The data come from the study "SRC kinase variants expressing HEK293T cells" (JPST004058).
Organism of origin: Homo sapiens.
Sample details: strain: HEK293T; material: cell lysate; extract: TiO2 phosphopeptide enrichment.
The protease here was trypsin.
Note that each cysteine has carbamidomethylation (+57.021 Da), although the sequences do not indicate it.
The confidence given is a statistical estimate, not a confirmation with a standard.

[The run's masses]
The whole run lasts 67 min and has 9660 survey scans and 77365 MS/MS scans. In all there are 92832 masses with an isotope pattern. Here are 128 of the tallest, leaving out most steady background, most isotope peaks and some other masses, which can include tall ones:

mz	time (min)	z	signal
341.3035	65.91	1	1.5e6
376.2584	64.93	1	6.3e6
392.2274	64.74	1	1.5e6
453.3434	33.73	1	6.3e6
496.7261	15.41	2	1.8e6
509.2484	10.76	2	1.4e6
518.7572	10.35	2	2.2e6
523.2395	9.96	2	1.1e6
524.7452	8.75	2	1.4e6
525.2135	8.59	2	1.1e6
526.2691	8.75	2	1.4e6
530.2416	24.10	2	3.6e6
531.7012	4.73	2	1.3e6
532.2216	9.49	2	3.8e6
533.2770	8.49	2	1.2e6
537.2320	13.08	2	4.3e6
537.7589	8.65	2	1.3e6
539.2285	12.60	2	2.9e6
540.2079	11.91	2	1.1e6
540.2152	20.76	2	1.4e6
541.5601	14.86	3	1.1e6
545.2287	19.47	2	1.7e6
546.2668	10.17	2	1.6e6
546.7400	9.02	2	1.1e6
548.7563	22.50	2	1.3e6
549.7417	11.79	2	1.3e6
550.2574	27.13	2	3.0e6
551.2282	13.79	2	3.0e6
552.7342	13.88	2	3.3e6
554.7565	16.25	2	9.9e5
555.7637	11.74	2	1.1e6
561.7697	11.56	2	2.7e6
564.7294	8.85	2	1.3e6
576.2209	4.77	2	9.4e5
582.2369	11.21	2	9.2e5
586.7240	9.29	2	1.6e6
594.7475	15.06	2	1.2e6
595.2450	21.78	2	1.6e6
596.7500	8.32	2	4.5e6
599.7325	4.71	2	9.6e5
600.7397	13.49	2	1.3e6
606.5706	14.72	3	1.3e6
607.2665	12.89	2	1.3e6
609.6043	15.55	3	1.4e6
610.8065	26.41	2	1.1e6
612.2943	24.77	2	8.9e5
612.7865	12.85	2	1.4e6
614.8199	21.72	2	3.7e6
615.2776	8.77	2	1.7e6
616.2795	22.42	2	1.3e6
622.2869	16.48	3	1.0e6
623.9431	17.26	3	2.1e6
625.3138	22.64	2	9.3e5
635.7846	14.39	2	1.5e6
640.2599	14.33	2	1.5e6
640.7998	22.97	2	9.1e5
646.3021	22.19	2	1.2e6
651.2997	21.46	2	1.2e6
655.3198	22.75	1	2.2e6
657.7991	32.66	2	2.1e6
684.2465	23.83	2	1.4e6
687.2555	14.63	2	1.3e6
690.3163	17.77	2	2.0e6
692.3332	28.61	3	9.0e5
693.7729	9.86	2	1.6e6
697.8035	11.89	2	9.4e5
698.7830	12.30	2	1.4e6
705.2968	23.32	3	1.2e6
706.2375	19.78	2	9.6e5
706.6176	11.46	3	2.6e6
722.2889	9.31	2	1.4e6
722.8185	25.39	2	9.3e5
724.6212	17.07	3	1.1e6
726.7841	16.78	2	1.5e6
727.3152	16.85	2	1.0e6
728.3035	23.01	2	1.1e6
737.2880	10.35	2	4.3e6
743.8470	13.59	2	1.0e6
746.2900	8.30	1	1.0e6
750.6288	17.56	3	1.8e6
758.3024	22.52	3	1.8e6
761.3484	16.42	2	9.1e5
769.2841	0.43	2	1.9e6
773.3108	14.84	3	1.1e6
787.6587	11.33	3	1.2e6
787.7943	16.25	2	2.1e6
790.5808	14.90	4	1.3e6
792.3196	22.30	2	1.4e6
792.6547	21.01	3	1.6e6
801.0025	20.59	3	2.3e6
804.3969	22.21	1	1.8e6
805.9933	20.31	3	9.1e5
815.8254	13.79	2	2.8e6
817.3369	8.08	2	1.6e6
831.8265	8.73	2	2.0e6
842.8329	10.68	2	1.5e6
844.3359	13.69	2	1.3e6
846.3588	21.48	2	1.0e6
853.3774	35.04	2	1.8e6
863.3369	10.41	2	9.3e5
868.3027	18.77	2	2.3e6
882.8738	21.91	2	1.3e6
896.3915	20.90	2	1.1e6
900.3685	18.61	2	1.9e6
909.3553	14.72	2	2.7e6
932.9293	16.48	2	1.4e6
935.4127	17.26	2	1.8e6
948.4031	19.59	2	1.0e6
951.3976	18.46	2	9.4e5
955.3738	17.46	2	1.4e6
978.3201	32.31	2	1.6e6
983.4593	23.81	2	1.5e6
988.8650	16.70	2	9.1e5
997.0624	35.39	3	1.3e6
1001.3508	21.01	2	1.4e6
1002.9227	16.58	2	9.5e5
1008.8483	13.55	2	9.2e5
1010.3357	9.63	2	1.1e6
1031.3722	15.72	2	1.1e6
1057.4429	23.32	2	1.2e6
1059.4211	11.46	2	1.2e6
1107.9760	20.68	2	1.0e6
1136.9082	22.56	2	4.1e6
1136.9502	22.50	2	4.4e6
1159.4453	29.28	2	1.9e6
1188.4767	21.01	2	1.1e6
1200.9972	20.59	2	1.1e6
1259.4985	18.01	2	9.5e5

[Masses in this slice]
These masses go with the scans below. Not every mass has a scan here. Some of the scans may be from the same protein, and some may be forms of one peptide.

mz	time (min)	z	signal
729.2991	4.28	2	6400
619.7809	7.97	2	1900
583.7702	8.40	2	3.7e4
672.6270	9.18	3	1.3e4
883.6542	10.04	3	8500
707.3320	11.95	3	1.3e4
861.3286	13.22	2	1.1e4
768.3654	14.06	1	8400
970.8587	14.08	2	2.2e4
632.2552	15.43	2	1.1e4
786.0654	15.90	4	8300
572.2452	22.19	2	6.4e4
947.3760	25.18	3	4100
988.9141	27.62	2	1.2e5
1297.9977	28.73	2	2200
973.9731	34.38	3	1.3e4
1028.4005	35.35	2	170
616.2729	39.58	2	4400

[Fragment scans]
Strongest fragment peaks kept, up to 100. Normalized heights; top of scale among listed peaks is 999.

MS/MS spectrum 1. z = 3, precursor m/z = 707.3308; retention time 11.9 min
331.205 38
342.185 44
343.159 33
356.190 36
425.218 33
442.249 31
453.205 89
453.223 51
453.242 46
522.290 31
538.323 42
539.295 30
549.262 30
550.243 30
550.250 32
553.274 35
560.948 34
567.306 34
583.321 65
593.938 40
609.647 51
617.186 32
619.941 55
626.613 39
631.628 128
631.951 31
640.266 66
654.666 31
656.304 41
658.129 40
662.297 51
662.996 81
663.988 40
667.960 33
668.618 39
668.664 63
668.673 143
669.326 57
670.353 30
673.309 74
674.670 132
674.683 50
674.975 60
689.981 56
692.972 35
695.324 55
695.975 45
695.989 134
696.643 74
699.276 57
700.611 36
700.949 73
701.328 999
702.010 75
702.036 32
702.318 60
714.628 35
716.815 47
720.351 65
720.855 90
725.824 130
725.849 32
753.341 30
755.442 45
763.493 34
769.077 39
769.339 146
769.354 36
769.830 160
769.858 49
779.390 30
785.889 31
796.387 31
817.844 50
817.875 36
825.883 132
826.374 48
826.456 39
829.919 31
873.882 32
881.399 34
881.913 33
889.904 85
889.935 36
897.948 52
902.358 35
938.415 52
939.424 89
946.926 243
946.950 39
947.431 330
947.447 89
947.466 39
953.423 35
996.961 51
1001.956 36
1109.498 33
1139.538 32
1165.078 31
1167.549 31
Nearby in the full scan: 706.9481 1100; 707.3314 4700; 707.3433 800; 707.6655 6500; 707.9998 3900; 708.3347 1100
First choice: QVNQISGAHNTSDKQT[Phospho]PSK (tentative) / QVNQISGAHNTSDKQTPS[Phospho]K (speculative) / QVNQISGAHNTS[Phospho]DKQTPSK (speculative)
Source protein: Denticleless protein homolog (DTL, Q9NZJ0), if the peptide is right
Assignments, assuming the first: {"precursor-H2O+++": 701.328, "y17++ 13C": 947.431, "y17++": 946.926, "y14++": 769.339, "precursor-H3PO4+++": 674.670, "y15++": 825.883, "y13++": 725.824, "y14-H3PO4++ 13C": 720.855, "b4-NH3+": 453.205, "y16++": 889.904, "y5+": 640.266, "b5+": 583.321, "y14-H3PO4++": 720.351, "y17-H3PO4++": 897.948, "y17-NH3++": 938.415, "y13-H2O++": 716.815, "y18-H3PO4++": 947.466, "y16-NH3++": 881.399, "b15-NH3++": 796.387, "b6+": 670.353}

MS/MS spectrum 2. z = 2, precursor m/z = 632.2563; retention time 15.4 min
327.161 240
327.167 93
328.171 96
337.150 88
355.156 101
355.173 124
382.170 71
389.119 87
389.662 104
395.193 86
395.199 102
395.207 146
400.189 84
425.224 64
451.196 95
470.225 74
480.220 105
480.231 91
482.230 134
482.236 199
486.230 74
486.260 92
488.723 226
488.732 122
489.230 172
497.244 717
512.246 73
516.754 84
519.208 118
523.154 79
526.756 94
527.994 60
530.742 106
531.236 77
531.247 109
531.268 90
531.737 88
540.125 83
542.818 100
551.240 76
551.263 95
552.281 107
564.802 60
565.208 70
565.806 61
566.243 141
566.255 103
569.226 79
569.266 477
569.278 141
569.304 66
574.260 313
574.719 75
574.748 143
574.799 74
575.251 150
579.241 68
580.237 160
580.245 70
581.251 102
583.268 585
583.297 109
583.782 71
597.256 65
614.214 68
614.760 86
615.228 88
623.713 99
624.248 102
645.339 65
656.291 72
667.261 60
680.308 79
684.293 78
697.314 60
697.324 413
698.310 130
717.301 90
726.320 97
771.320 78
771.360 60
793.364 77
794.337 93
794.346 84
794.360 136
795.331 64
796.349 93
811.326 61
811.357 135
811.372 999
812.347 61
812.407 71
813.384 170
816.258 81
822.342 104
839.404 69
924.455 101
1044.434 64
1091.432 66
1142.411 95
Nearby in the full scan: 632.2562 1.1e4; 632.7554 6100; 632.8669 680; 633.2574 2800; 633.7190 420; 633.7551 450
First choice: DGS[Phospho]LNQSSGYR (firm)
Source protein: Tyrosine-protein kinase Fyn (FYN, P06241)
Assignments: {"y7+": 811.372, "y9-H3PO4++": 497.244, "precursor-H3PO4++": 583.268, "y5+": 569.266, "y6+": 697.324, "y4+": 482.236, "y10++ 13C": 575.251, "y3+": 395.207, "y10++": 574.748, "y8+": 924.455, "b4-H3PO4+": 355.156, "y5-H2O+": 551.263, "y7-NH3+": 794.346, "y6-NH3+": 680.308, "b7-H3PO4+": 684.293, "b8-H3PO4+": 771.320, "y7-H2O+": 793.364, "y9+": 1091.432, "b6-H3PO4+": 597.256}

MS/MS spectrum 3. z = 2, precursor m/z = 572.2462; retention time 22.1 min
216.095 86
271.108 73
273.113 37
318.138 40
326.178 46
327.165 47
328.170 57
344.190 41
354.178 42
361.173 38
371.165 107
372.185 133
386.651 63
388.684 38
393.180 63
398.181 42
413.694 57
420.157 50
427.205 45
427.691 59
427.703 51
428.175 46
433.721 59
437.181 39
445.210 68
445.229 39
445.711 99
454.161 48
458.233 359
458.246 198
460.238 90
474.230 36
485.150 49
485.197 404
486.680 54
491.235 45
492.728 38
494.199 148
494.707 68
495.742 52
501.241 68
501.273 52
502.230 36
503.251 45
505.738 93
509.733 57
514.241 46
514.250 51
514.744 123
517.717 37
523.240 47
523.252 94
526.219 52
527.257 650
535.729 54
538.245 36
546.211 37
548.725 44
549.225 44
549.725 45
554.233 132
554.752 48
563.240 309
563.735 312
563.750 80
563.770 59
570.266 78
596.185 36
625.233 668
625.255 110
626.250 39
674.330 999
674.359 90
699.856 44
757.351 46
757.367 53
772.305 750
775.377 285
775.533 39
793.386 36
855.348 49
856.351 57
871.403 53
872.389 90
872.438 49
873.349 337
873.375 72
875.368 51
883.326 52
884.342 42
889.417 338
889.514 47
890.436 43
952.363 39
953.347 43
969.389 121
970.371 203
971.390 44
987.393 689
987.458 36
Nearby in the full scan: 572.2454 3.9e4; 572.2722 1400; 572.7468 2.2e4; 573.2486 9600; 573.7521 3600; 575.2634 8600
First choice: GVNTFS[Phospho]PEGR (firm)
Source protein: Proteasome subunit alpha type-5 (PSMA5, P28066)
Assignments: {"y6-H3PO4+": 674.330, "y6+": 772.305, "y8+": 987.393, "y5+": 625.233, "y5-H3PO4+": 527.257, "y8-H2O++": 485.197, "y4+": 458.233, "y8-H3PO4+": 889.417, "y7+": 873.349, "precursor-NH3++": 563.735, "precursor-H2O++": 563.240, "y7-H3PO4+": 775.377, "y8-NH3+": 970.371, "y8++": 494.199, "b4+": 372.185, "b9+": 969.389, "precursor-H3PO4++": 523.252, "internal-NT": 216.095, "y8-H3PO4++": 445.210, "b5-H2O+": 501.241, "y6++": 386.651, "b9-H3PO4+": 871.403, "y7-H2O+": 855.348, "y7-H2O++": 428.175, "b4-H2O+": 354.178, "a4+": 344.190, "y7++": 437.181, "b9-NH3+": 952.363, "b5-NH3+": 502.230}

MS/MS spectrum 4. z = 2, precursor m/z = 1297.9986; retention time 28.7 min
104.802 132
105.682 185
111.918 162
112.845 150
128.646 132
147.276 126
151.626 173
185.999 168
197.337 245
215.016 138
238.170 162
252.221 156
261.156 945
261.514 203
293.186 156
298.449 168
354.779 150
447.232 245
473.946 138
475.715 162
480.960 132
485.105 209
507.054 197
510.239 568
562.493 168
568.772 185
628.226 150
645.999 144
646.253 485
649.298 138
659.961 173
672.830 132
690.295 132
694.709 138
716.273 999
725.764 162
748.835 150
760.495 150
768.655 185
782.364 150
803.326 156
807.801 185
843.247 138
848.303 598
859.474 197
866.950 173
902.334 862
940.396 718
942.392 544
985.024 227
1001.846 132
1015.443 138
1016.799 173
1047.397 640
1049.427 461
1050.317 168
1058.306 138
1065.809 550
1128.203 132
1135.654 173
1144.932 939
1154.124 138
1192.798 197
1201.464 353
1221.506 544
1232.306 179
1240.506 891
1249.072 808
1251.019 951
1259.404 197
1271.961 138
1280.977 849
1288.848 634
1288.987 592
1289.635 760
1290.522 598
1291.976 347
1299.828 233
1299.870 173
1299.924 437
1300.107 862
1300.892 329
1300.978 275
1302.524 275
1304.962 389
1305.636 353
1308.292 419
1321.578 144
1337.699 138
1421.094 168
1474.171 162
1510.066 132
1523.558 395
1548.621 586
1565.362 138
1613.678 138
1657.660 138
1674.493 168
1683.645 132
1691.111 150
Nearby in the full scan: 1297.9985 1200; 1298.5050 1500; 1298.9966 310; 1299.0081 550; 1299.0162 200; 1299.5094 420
First choice: QCLEDSDAGASNEYDSS[Phospho]PAAWNK (fair) / QCLEDSDAGASNEYDS[Phospho]SPAAWNK (speculative) / QCLEDSDAGASNEY[Phospho]DSSPAAWNK (speculative)
Source protein: ATP-dependent DNA helicase Q1 (RECQL, P46063)
Assignments, assuming the first: {"y2+": 261.156, "y21-H2O++": 1144.932, "b8-NH3+": 902.334, "y8+": 940.396, "b10+": 1047.397, "b7+": 848.303, "precursor-H2O++": 1288.987, "y13+": 1548.621, "b5+": 646.253, "b14-NH3+": 1523.558, "y10-NH3+": 1201.464, "y3+": 447.232}

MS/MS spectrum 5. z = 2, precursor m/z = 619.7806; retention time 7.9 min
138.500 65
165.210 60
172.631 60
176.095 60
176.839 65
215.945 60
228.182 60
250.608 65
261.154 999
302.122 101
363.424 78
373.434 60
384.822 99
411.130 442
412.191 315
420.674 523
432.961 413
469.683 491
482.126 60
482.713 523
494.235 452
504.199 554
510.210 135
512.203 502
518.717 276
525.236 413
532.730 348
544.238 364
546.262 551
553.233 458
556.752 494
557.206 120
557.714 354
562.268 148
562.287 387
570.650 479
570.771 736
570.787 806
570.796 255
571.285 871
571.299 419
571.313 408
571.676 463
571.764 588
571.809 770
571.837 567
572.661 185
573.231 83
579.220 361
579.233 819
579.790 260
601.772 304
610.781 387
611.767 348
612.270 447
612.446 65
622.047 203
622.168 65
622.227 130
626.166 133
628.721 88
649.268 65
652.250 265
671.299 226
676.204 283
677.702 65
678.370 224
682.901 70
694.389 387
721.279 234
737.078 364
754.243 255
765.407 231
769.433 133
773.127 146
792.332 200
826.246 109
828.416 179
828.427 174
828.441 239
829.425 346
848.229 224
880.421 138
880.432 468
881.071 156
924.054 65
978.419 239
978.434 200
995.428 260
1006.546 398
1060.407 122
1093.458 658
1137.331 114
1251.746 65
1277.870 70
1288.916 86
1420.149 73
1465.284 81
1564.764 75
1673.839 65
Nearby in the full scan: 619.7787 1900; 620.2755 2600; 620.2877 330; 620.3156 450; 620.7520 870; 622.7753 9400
First choice: SRS[Phospho]PAVNGENK (tentative) / S[Phospho]RSPAVNGENK (tentative)
Source protein: Inactive histone-lysine N-methyltransferase 2E (KMT2E, Q8IZD2)
Assignments, assuming the first: {"y2+": 261.154, "precursor-H3PO4++ 13C": 571.285, "b5+": 579.233, "precursor-H3PO4++": 570.787, "b9-H3PO4+": 880.432, "precursor-H2O++": 610.781, "y5-NH3+": 544.238, "y9+": 995.428, "b9+": 978.419, "b7+": 792.332, "y8+": 828.416}

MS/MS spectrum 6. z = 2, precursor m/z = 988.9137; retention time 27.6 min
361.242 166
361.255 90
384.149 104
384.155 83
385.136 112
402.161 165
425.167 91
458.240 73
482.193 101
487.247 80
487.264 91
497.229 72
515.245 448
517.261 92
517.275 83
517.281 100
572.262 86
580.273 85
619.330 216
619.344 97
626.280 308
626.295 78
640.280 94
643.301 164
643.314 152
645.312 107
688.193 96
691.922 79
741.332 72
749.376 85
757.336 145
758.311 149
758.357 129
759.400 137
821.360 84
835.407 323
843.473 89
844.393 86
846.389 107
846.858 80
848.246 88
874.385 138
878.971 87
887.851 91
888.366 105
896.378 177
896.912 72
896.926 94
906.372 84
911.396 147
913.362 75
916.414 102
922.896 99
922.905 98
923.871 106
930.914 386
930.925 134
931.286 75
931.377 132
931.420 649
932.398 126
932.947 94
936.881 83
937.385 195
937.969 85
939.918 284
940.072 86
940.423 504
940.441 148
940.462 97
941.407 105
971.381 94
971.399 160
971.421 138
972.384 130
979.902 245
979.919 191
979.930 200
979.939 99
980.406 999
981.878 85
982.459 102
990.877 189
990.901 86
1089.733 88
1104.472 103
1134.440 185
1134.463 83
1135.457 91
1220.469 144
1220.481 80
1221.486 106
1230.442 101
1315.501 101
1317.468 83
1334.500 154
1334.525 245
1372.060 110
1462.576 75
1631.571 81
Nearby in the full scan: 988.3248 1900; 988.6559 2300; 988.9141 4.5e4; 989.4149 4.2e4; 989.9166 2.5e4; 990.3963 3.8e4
First choice: NATDLQNSS[Phospho]MSEEELTK (fair) / NATDLQNS[Phospho]SMSEEELTK (speculative)
Source protein: Peroxisomal biogenesis factor 19 (PEX19, P40855)
Assignments, assuming the first: {"precursor-NH3++": 980.406, "precursor-H3PO4++ 13C": 940.423, "b5+": 515.245, "y7+": 835.407, "b6-NH3+": 626.280, "precursor-H3PO4++": 939.918, "y11+": 1334.525, "precursor-H2O++": 979.902, "y5+": 619.330, "y15++": 896.378, "y3+": 361.242, "b4+": 402.161, "b6+": 643.301, "b7+": 757.336, "b4-NH3+": 385.136, "y10+ 13C": 1221.486, "b4-H2O+": 384.149, "y16-H2O++": 922.896, "y15-NH3++": 887.851, "b8+": 844.393, "y11-NH3+": 1317.468, "y10+": 1220.481, "y12+": 1462.576, "b5-H2O+": 497.229}

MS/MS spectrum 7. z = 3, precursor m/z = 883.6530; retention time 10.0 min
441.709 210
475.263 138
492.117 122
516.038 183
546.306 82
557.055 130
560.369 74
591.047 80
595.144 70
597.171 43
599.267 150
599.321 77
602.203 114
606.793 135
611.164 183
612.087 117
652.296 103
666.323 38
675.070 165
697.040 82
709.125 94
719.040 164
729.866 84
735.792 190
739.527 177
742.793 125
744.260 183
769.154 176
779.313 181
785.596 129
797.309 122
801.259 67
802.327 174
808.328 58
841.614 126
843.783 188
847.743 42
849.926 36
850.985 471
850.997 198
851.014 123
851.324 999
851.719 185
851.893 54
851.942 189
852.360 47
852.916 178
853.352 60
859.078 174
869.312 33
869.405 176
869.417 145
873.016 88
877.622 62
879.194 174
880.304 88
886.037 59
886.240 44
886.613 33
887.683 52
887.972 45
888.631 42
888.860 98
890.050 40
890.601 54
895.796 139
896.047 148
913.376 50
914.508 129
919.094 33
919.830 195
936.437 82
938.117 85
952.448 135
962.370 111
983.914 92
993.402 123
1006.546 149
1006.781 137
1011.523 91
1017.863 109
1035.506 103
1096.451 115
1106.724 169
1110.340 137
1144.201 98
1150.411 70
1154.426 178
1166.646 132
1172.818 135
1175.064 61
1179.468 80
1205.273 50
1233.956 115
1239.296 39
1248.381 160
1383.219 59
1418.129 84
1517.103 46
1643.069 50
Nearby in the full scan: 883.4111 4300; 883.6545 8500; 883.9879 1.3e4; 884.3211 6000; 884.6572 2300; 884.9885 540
First choice: NEEDEGHS[Phospho]NSS[Phospho]PRHS[Phospho]EAATAQR (tentative) / NEEDEGHSNS[Phospho]S[Phospho]PRHS[Phospho]EAATAQR (speculative) / NEEDEGHS[Phospho]NS[Phospho]SPRHS[Phospho]EAATAQR (speculative)
Source protein: Heterogeneous nuclear ribonucleoprotein D0 (HNRNPD, Q14103)
Assignments, assuming the first: {"precursor-H3PO4+++": 850.997, "y15++": 919.830, "y12++": 735.792, "y13++": 779.313, "y20-H3PO4++": 1154.426, "b11-H3PO4+": 1248.381, "y4+": 475.263, "y9-H3PO4+": 952.448, "y11++": 652.296, "b8-H3PO4+": 880.304, "y5+": 546.306, "y6-H2O+": 599.321, "y8+": 913.376}

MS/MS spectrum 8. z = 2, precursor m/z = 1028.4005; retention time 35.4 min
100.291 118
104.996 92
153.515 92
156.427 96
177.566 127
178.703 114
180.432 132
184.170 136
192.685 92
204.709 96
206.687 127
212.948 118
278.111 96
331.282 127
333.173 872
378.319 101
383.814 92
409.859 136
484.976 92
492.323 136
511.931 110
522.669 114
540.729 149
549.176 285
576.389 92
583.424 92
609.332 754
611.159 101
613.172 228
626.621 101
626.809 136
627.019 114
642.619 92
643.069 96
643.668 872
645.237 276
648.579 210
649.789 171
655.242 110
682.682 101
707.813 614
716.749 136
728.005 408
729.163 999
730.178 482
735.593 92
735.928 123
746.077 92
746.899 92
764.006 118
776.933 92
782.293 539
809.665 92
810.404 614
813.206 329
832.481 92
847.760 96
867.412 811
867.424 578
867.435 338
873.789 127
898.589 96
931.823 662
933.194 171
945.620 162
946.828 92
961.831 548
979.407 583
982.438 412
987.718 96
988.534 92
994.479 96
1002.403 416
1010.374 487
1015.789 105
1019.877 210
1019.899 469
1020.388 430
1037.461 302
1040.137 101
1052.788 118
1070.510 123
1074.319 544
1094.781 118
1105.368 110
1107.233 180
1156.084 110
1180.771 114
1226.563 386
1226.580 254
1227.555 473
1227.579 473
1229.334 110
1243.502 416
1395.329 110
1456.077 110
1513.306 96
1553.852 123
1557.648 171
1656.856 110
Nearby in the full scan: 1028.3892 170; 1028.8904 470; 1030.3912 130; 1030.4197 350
First choice: ES[Phospho]SDDDTPFDGSNYLADK (tentative) / ESS[Phospho]DDDTPFDGSNYLADK (speculative) / ESSDDDT[Phospho]PFDGSNYLADK (speculative)
Source protein: C-myc promoter-binding protein (DENND4A, Q7Z401)
Assignments, assuming the first: {"b6+": 729.163, "y3+": 333.173, "y5+": 609.332, "y7+": 810.404, "precursor-H3PO4++": 979.407, "y8+": 867.424, "b9+": 1074.319, "y11+ 13C": 1227.555, "y9+": 982.438, "y11+": 1226.563, "precursor-NH3++": 1019.877, "y14+": 1557.648}

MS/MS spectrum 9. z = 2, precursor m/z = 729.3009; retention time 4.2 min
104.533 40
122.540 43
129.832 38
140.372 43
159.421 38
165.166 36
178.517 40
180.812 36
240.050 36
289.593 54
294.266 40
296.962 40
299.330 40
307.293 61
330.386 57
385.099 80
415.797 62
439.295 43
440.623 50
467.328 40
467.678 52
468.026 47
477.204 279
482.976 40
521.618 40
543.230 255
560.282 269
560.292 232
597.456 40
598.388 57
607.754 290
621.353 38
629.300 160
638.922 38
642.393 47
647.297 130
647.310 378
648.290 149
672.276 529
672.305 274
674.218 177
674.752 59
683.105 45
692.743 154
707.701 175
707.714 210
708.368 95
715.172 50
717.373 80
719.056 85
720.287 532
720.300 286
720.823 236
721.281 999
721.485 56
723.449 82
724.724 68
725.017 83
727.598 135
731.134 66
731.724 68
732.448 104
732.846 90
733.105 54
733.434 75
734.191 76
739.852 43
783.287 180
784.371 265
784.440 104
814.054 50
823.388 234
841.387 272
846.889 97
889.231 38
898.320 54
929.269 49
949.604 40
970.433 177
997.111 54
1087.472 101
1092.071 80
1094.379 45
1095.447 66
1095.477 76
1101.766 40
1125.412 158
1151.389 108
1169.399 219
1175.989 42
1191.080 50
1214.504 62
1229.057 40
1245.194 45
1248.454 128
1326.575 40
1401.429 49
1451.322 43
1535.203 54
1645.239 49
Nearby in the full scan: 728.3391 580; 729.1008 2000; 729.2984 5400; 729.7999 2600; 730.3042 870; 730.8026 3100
First choice: NEEDEGHSNSSPR (firm)
Source protein: Heterogeneous nuclear ribonucleoprotein D0 (HNRNPD, Q14103)
Assignments: {"precursor-H2O++": 720.287, "y12++": 672.276, "y6+": 647.310, "y11++": 607.754, "y9-NH3++": 477.204, "y8+": 841.387, "y5+": 560.282, "y7+": 784.371, "y10++": 543.230, "y8-H2O+": 823.388, "b11-NH3+": 1169.399, "b6+": 674.218, "y9+": 970.433, "y6-H2O+": 629.300, "y11+": 1214.504, "b8+": 898.320}

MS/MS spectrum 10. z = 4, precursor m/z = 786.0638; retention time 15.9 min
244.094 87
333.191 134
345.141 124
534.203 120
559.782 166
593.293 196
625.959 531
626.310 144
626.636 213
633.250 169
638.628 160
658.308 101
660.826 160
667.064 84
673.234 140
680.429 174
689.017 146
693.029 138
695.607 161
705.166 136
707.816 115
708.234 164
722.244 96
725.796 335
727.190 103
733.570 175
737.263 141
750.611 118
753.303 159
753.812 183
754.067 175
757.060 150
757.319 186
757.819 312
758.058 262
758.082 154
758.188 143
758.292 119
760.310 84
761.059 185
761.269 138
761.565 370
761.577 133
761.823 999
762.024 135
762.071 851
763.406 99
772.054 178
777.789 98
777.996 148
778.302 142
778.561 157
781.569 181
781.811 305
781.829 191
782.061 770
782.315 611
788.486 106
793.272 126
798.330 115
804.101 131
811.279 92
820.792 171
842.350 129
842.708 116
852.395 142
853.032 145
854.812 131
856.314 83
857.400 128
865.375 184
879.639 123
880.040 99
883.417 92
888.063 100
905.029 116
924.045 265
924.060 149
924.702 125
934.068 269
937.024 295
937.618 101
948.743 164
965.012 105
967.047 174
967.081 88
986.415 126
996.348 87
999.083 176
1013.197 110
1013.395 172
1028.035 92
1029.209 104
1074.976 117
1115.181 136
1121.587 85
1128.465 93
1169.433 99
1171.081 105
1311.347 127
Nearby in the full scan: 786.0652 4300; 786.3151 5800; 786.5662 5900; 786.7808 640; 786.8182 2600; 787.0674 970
First choice: NEEDEGHSNSS[Phospho]PRHS[Phospho]EAATAQREEWK (speculative) / NEEDEGHSNS[Phospho]S[Phospho]PRHSEAATAQREEWK (speculative) / NEEDEGHS[Phospho]NSS[Phospho]PRHSEAATAQREEWK (speculative) / NEEDEGHSNS[Phospho]SPRHS[Phospho]EAATAQREEWK (speculative)
Source protein: Heterogeneous nuclear ribonucleoprotein D0 (HNRNPD, Q14103), if the peptide is right
Assignments, assuming the first: {"precursor-NH3++++ 13C": 782.061, "precursor-NH3++++ 13C2": 782.315, "y15+++": 625.959, "precursor-H3PO4++++": 761.565, "precursor-NH3++++": 781.811, "b24+++": 937.024, "precursor-H2O++++": 781.569, "y16-NH3++": 1013.395, "y9++": 559.782, "y23++++": 693.029, "y2+": 333.191, "y21+++": 842.350, "b7-H2O+": 793.272, "a3+": 345.141, "b7+": 811.279, "b2+": 244.094}

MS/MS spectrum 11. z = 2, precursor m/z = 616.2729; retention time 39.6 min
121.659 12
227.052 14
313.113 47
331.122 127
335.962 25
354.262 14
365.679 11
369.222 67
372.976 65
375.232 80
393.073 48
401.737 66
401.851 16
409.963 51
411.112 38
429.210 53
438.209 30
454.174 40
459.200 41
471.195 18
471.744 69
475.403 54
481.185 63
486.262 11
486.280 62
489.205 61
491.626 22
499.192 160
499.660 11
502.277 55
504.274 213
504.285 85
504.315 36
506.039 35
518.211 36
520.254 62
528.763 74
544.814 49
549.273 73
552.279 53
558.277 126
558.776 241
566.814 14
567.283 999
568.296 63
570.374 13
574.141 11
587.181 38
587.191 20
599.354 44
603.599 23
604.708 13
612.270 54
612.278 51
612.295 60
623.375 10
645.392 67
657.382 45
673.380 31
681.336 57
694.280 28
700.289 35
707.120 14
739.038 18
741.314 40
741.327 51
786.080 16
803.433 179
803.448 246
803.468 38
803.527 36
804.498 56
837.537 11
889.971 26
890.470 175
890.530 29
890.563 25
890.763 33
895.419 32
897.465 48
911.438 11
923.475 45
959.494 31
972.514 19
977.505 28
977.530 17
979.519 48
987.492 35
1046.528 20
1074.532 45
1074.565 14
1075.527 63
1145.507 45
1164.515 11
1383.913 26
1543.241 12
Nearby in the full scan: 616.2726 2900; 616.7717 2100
First choice: S[Phospho]SSSWIESLR (tentative) / SS[Phospho]SSWIESLR (speculative)
Source protein: Phospholipid-transporting ATPase ID (ATP8B2, P98198)
Assignments, assuming the first: {"precursor-H3PO4++": 567.283, "y6+": 803.448, "y4+": 504.274, "y7+": 890.470, "b4-H3PO4+": 331.122, "y3+": 375.232, "internal-WIE": 429.210, "y5-H2O+": 599.354, "y8-H2O+": 959.494, "y8+": 977.505, "y9-H2O+": 1046.528, "y4-H2O+": 486.262}

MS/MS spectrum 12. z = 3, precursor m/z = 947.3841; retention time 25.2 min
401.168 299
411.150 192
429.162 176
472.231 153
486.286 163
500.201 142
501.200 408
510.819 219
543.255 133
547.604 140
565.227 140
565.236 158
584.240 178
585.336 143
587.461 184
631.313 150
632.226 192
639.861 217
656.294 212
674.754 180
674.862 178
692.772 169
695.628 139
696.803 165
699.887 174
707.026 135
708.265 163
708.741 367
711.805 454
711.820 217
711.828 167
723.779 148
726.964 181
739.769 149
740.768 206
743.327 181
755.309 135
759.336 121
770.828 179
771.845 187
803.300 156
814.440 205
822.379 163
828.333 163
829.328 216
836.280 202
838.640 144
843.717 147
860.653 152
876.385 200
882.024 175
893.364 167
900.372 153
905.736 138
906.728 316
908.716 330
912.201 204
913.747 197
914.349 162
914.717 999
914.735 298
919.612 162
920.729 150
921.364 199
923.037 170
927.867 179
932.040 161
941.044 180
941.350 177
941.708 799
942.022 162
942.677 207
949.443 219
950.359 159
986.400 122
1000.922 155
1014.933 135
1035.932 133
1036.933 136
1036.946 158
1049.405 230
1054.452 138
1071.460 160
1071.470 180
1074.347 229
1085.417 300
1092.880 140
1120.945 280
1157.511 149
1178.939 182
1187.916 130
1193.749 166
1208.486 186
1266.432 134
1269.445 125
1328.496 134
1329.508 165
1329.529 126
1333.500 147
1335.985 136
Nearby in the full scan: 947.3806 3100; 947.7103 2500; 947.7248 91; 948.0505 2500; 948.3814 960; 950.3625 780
First choice: SPDEATAADQESEDDLSAS[Phospho]RTS[Phospho]LER (speculative) / SPDEATAADQESEDDLS[Phospho]AS[Phospho]RTSLER (speculative) / SPDEATAADQESEDDLS[Phospho]ASRTS[Phospho]LER (speculative) / SPDEATAADQESEDDLSASRT[Phospho]S[Phospho]LER (speculative)
Source protein: FERM, ARHGEF and pleckstrin domain-containing protein 1 (FARP1, Q9Y4F1), if the peptide is right
Assignments, assuming the first: {"precursor-H3PO4+++": 914.717, "precursor-NH3+++": 941.708, "a4+": 401.168, "y17++": 1049.405, "b4-H2O+": 411.150, "b8+": 743.327, "y13-H3PO4++": 770.828, "y15++": 927.867, "y4+": 584.240, "b4+": 429.162, "y19-H3PO4++": 1071.460, "y21-H3PO4++": 1157.511, "b24++": 1333.500, "b5+": 500.201, "y12++": 755.309, "y23++": 1328.496, "y18-H3PO4++": 1035.932, "b10+": 986.400}

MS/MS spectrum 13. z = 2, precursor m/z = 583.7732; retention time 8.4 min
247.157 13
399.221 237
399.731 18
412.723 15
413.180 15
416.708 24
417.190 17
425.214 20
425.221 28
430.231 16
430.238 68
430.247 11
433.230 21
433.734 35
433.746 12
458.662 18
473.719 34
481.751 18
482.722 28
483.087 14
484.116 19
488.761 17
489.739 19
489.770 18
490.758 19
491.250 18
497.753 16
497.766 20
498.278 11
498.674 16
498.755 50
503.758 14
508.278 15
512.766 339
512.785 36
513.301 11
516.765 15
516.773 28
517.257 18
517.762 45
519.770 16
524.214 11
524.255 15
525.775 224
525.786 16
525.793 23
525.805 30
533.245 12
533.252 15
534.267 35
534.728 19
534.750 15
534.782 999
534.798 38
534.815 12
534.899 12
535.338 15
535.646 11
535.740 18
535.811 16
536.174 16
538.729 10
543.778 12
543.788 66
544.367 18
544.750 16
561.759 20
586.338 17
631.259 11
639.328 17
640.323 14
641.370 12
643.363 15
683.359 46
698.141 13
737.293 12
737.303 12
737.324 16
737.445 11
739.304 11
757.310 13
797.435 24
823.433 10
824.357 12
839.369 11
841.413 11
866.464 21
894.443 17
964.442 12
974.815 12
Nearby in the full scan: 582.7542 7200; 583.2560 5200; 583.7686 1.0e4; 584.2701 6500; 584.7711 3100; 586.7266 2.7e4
First choice: TTS[Phospho]PGGRPSAR (firm)
Source protein: Pleckstrin homology domain-containing family G member 3 (PLEKHG3, A1L390)
Assignments: {"precursor-H3PO4++": 534.782, "y8++": 399.221, "y4+": 430.238, "y7-NH3+": 683.359, "y9-H3PO4++": 433.734, "y9-H2O++": 473.719, "y9++": 482.722, "y8+": 797.435, "y9-H3PO4+": 866.464, "b7-H3PO4+": 639.328, "y5+": 586.338, "b10-H3PO4+": 894.443, "y6+": 643.363, "y10++": 533.245, "b7+": 737.293, "y9+": 964.442}

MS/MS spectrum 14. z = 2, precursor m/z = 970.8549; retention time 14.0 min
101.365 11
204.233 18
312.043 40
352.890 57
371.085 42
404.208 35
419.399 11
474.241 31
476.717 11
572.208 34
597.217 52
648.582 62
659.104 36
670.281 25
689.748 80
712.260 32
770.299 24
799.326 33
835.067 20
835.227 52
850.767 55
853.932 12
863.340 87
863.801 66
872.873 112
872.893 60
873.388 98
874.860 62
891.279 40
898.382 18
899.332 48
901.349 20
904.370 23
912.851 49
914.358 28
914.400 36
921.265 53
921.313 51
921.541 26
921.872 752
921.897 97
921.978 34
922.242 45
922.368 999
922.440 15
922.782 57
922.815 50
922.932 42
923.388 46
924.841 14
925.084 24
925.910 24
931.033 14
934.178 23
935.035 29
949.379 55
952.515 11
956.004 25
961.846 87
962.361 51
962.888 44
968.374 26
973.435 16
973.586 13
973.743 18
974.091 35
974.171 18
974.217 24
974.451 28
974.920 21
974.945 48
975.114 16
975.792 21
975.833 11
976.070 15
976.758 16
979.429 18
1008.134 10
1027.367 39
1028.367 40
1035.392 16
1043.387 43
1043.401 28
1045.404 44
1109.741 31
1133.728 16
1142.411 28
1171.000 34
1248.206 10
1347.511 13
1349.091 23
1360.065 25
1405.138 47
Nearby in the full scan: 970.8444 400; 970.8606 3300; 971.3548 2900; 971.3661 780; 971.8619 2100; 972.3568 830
First choice: S[Phospho]KATEDGEEDEVS[Phospho]AGEK (good)
Source protein: Fanconi anemia group D2 protein (FANCD2, Q9BXW9)
Assignments: {"precursor-H3PO4++": 921.872, "precursor-H2O++": 961.846, "b5+": 597.217, "precursor-NH3++": 962.361, "y9+": 1043.387, "b9+ 13C": 1028.367, "b9+": 1027.367, "y4+": 404.208, "y7+": 799.326, "b6+": 712.260, "b10+": 1142.411, "y8+": 914.358, "y6+": 670.281}

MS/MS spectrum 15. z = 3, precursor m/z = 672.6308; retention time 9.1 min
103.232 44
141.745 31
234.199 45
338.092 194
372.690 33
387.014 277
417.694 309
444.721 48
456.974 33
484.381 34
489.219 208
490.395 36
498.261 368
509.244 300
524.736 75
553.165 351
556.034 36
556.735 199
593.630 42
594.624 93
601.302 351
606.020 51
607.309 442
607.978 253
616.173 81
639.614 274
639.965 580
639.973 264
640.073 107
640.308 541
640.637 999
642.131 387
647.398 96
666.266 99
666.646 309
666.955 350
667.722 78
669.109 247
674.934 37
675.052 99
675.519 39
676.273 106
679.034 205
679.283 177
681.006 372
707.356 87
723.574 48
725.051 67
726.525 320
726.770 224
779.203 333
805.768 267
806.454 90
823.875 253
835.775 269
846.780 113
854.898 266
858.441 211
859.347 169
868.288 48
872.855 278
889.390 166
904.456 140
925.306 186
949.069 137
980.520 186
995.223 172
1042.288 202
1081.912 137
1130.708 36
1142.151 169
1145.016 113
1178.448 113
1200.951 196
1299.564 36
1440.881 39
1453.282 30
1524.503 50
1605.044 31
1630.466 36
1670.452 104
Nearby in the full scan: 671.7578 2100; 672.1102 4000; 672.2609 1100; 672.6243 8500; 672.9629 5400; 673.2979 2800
First choice: HTTENKPHS[Phospho]PKT[Phospho]PEPR (good)
Source protein: Mismatch repair endonuclease PMS2 (PMS2, P54278) (or a close relative)
Assignments: {"precursor-H3PO4+++ 13C2": 640.637, "precursor-H3PO4+++ 13C": 640.308, "y4+": 498.261, "precursor-NH3+++": 666.955, "b14++": 872.855, "precursor-H3PO4+++": 639.973, "b14-H3PO4++": 823.875, "b9++": 556.735, "y5+": 679.283, "y14++": 889.390, "y7-H3PO4+": 806.454}

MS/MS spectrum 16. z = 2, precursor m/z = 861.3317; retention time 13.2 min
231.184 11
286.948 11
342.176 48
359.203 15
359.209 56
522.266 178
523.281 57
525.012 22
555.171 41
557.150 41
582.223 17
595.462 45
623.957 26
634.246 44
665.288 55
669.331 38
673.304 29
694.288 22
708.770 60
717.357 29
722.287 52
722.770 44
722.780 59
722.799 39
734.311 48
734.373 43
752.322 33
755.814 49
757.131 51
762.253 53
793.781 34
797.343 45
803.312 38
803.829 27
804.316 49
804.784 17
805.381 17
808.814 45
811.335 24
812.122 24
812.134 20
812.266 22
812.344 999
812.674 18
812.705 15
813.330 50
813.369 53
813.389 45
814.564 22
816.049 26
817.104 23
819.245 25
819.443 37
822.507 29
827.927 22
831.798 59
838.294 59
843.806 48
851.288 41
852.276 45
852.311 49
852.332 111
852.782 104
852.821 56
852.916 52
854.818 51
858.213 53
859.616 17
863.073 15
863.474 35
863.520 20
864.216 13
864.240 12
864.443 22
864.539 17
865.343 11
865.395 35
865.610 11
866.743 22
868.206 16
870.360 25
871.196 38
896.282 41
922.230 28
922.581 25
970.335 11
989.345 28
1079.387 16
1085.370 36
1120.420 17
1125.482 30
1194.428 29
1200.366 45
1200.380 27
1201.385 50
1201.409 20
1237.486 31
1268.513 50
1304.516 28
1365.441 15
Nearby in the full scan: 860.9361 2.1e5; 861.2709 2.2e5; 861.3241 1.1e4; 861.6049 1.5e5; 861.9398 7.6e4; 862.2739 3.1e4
First choice: DYGHS[Phospho]SSRDDYPSR (speculative) / DYGHSS[Phospho]SRDDYPSR (speculative) / DYGHSSS[Phospho]RDDYPSR (speculative) / DY[Phospho]GHSSSRDDYPSR (speculative)
Source protein: RNA-binding motif protein, X chromosome (RBMX, P38159) (or a close relative)
Assignments, assuming the first: {"precursor-H3PO4++": 812.344, "y4+": 522.266, "precursor-H2O++": 852.332, "precursor-NH3++": 852.821, "y12++": 722.287, "y3-NH3+": 342.176, "y6-H2O+": 734.311, "b9+": 1085.370, "y6+": 752.322, "y12-H3PO4++": 673.304, "y3+": 359.203, "b8+": 970.335}

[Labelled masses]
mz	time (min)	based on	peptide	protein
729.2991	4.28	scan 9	NEEDEGHSNSSPR	HNRNPD
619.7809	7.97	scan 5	SRS[Phospho]PAVNGENK (site uncertain)	KMT2E
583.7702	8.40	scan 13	TTS[Phospho]PGGRPSAR	PLEKHG3
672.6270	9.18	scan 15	HTTENKPHS[Phospho]PKT[Phospho]PEPR	PMS2 (or a close relative)
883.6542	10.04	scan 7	NEEDEGHS[Phospho]NSS[Phospho]PRHS[Phospho]EAATAQR (site uncertain)	HNRNPD
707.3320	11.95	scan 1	QVNQISGAHNTSDKQT[Phospho]PSK (only a guess)	DTL, if the peptide is right
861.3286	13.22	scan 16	DYGHS[Phospho]SSRDDYPSR (site uncertain)	RBMX (or a close relative)
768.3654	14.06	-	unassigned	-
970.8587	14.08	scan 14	S[Phospho]KATEDGEEDEVS[Phospho]AGEK	FANCD2
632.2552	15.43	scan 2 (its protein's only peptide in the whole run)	DGS[Phospho]LNQSSGYR	FYN (rests on one peptide)
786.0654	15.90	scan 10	NEEDEGHSNSS[Phospho]PRHS[Phospho]EAATAQREEWK (only a guess)	HNRNPD, if the peptide is right
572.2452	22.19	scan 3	GVNTFS[Phospho]PEGR	PSMA5
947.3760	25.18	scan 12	SPDEATAADQESEDDLSAS[Phospho]RTS[Phospho]LER (only a guess)	FARP1, if the peptide is right
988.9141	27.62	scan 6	NATDLQNSS[Phospho]MSEEELTK (site uncertain)	PEX19
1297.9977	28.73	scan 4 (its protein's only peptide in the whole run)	QCLEDSDAGASNEYDSS[Phospho]PAAWNK (site uncertain)	RECQL (rests on one peptide)
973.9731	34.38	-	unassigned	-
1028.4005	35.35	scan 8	ES[Phospho]SDDDTPFDGSNYLADK (site uncertain)	DENND4A
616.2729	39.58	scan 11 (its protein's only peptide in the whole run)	S[Phospho]SSSWIESLR (site uncertain)	ATP8B2 (rests on one peptide)

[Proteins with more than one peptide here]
- Scans 7 and 9: 2 peptides of Heterogeneous nuclear ribonucleoprotein D0 (HNRNPD, Q14103). These scans cover residues 73-94 of its 355 residues. Scan 10 may belong here too.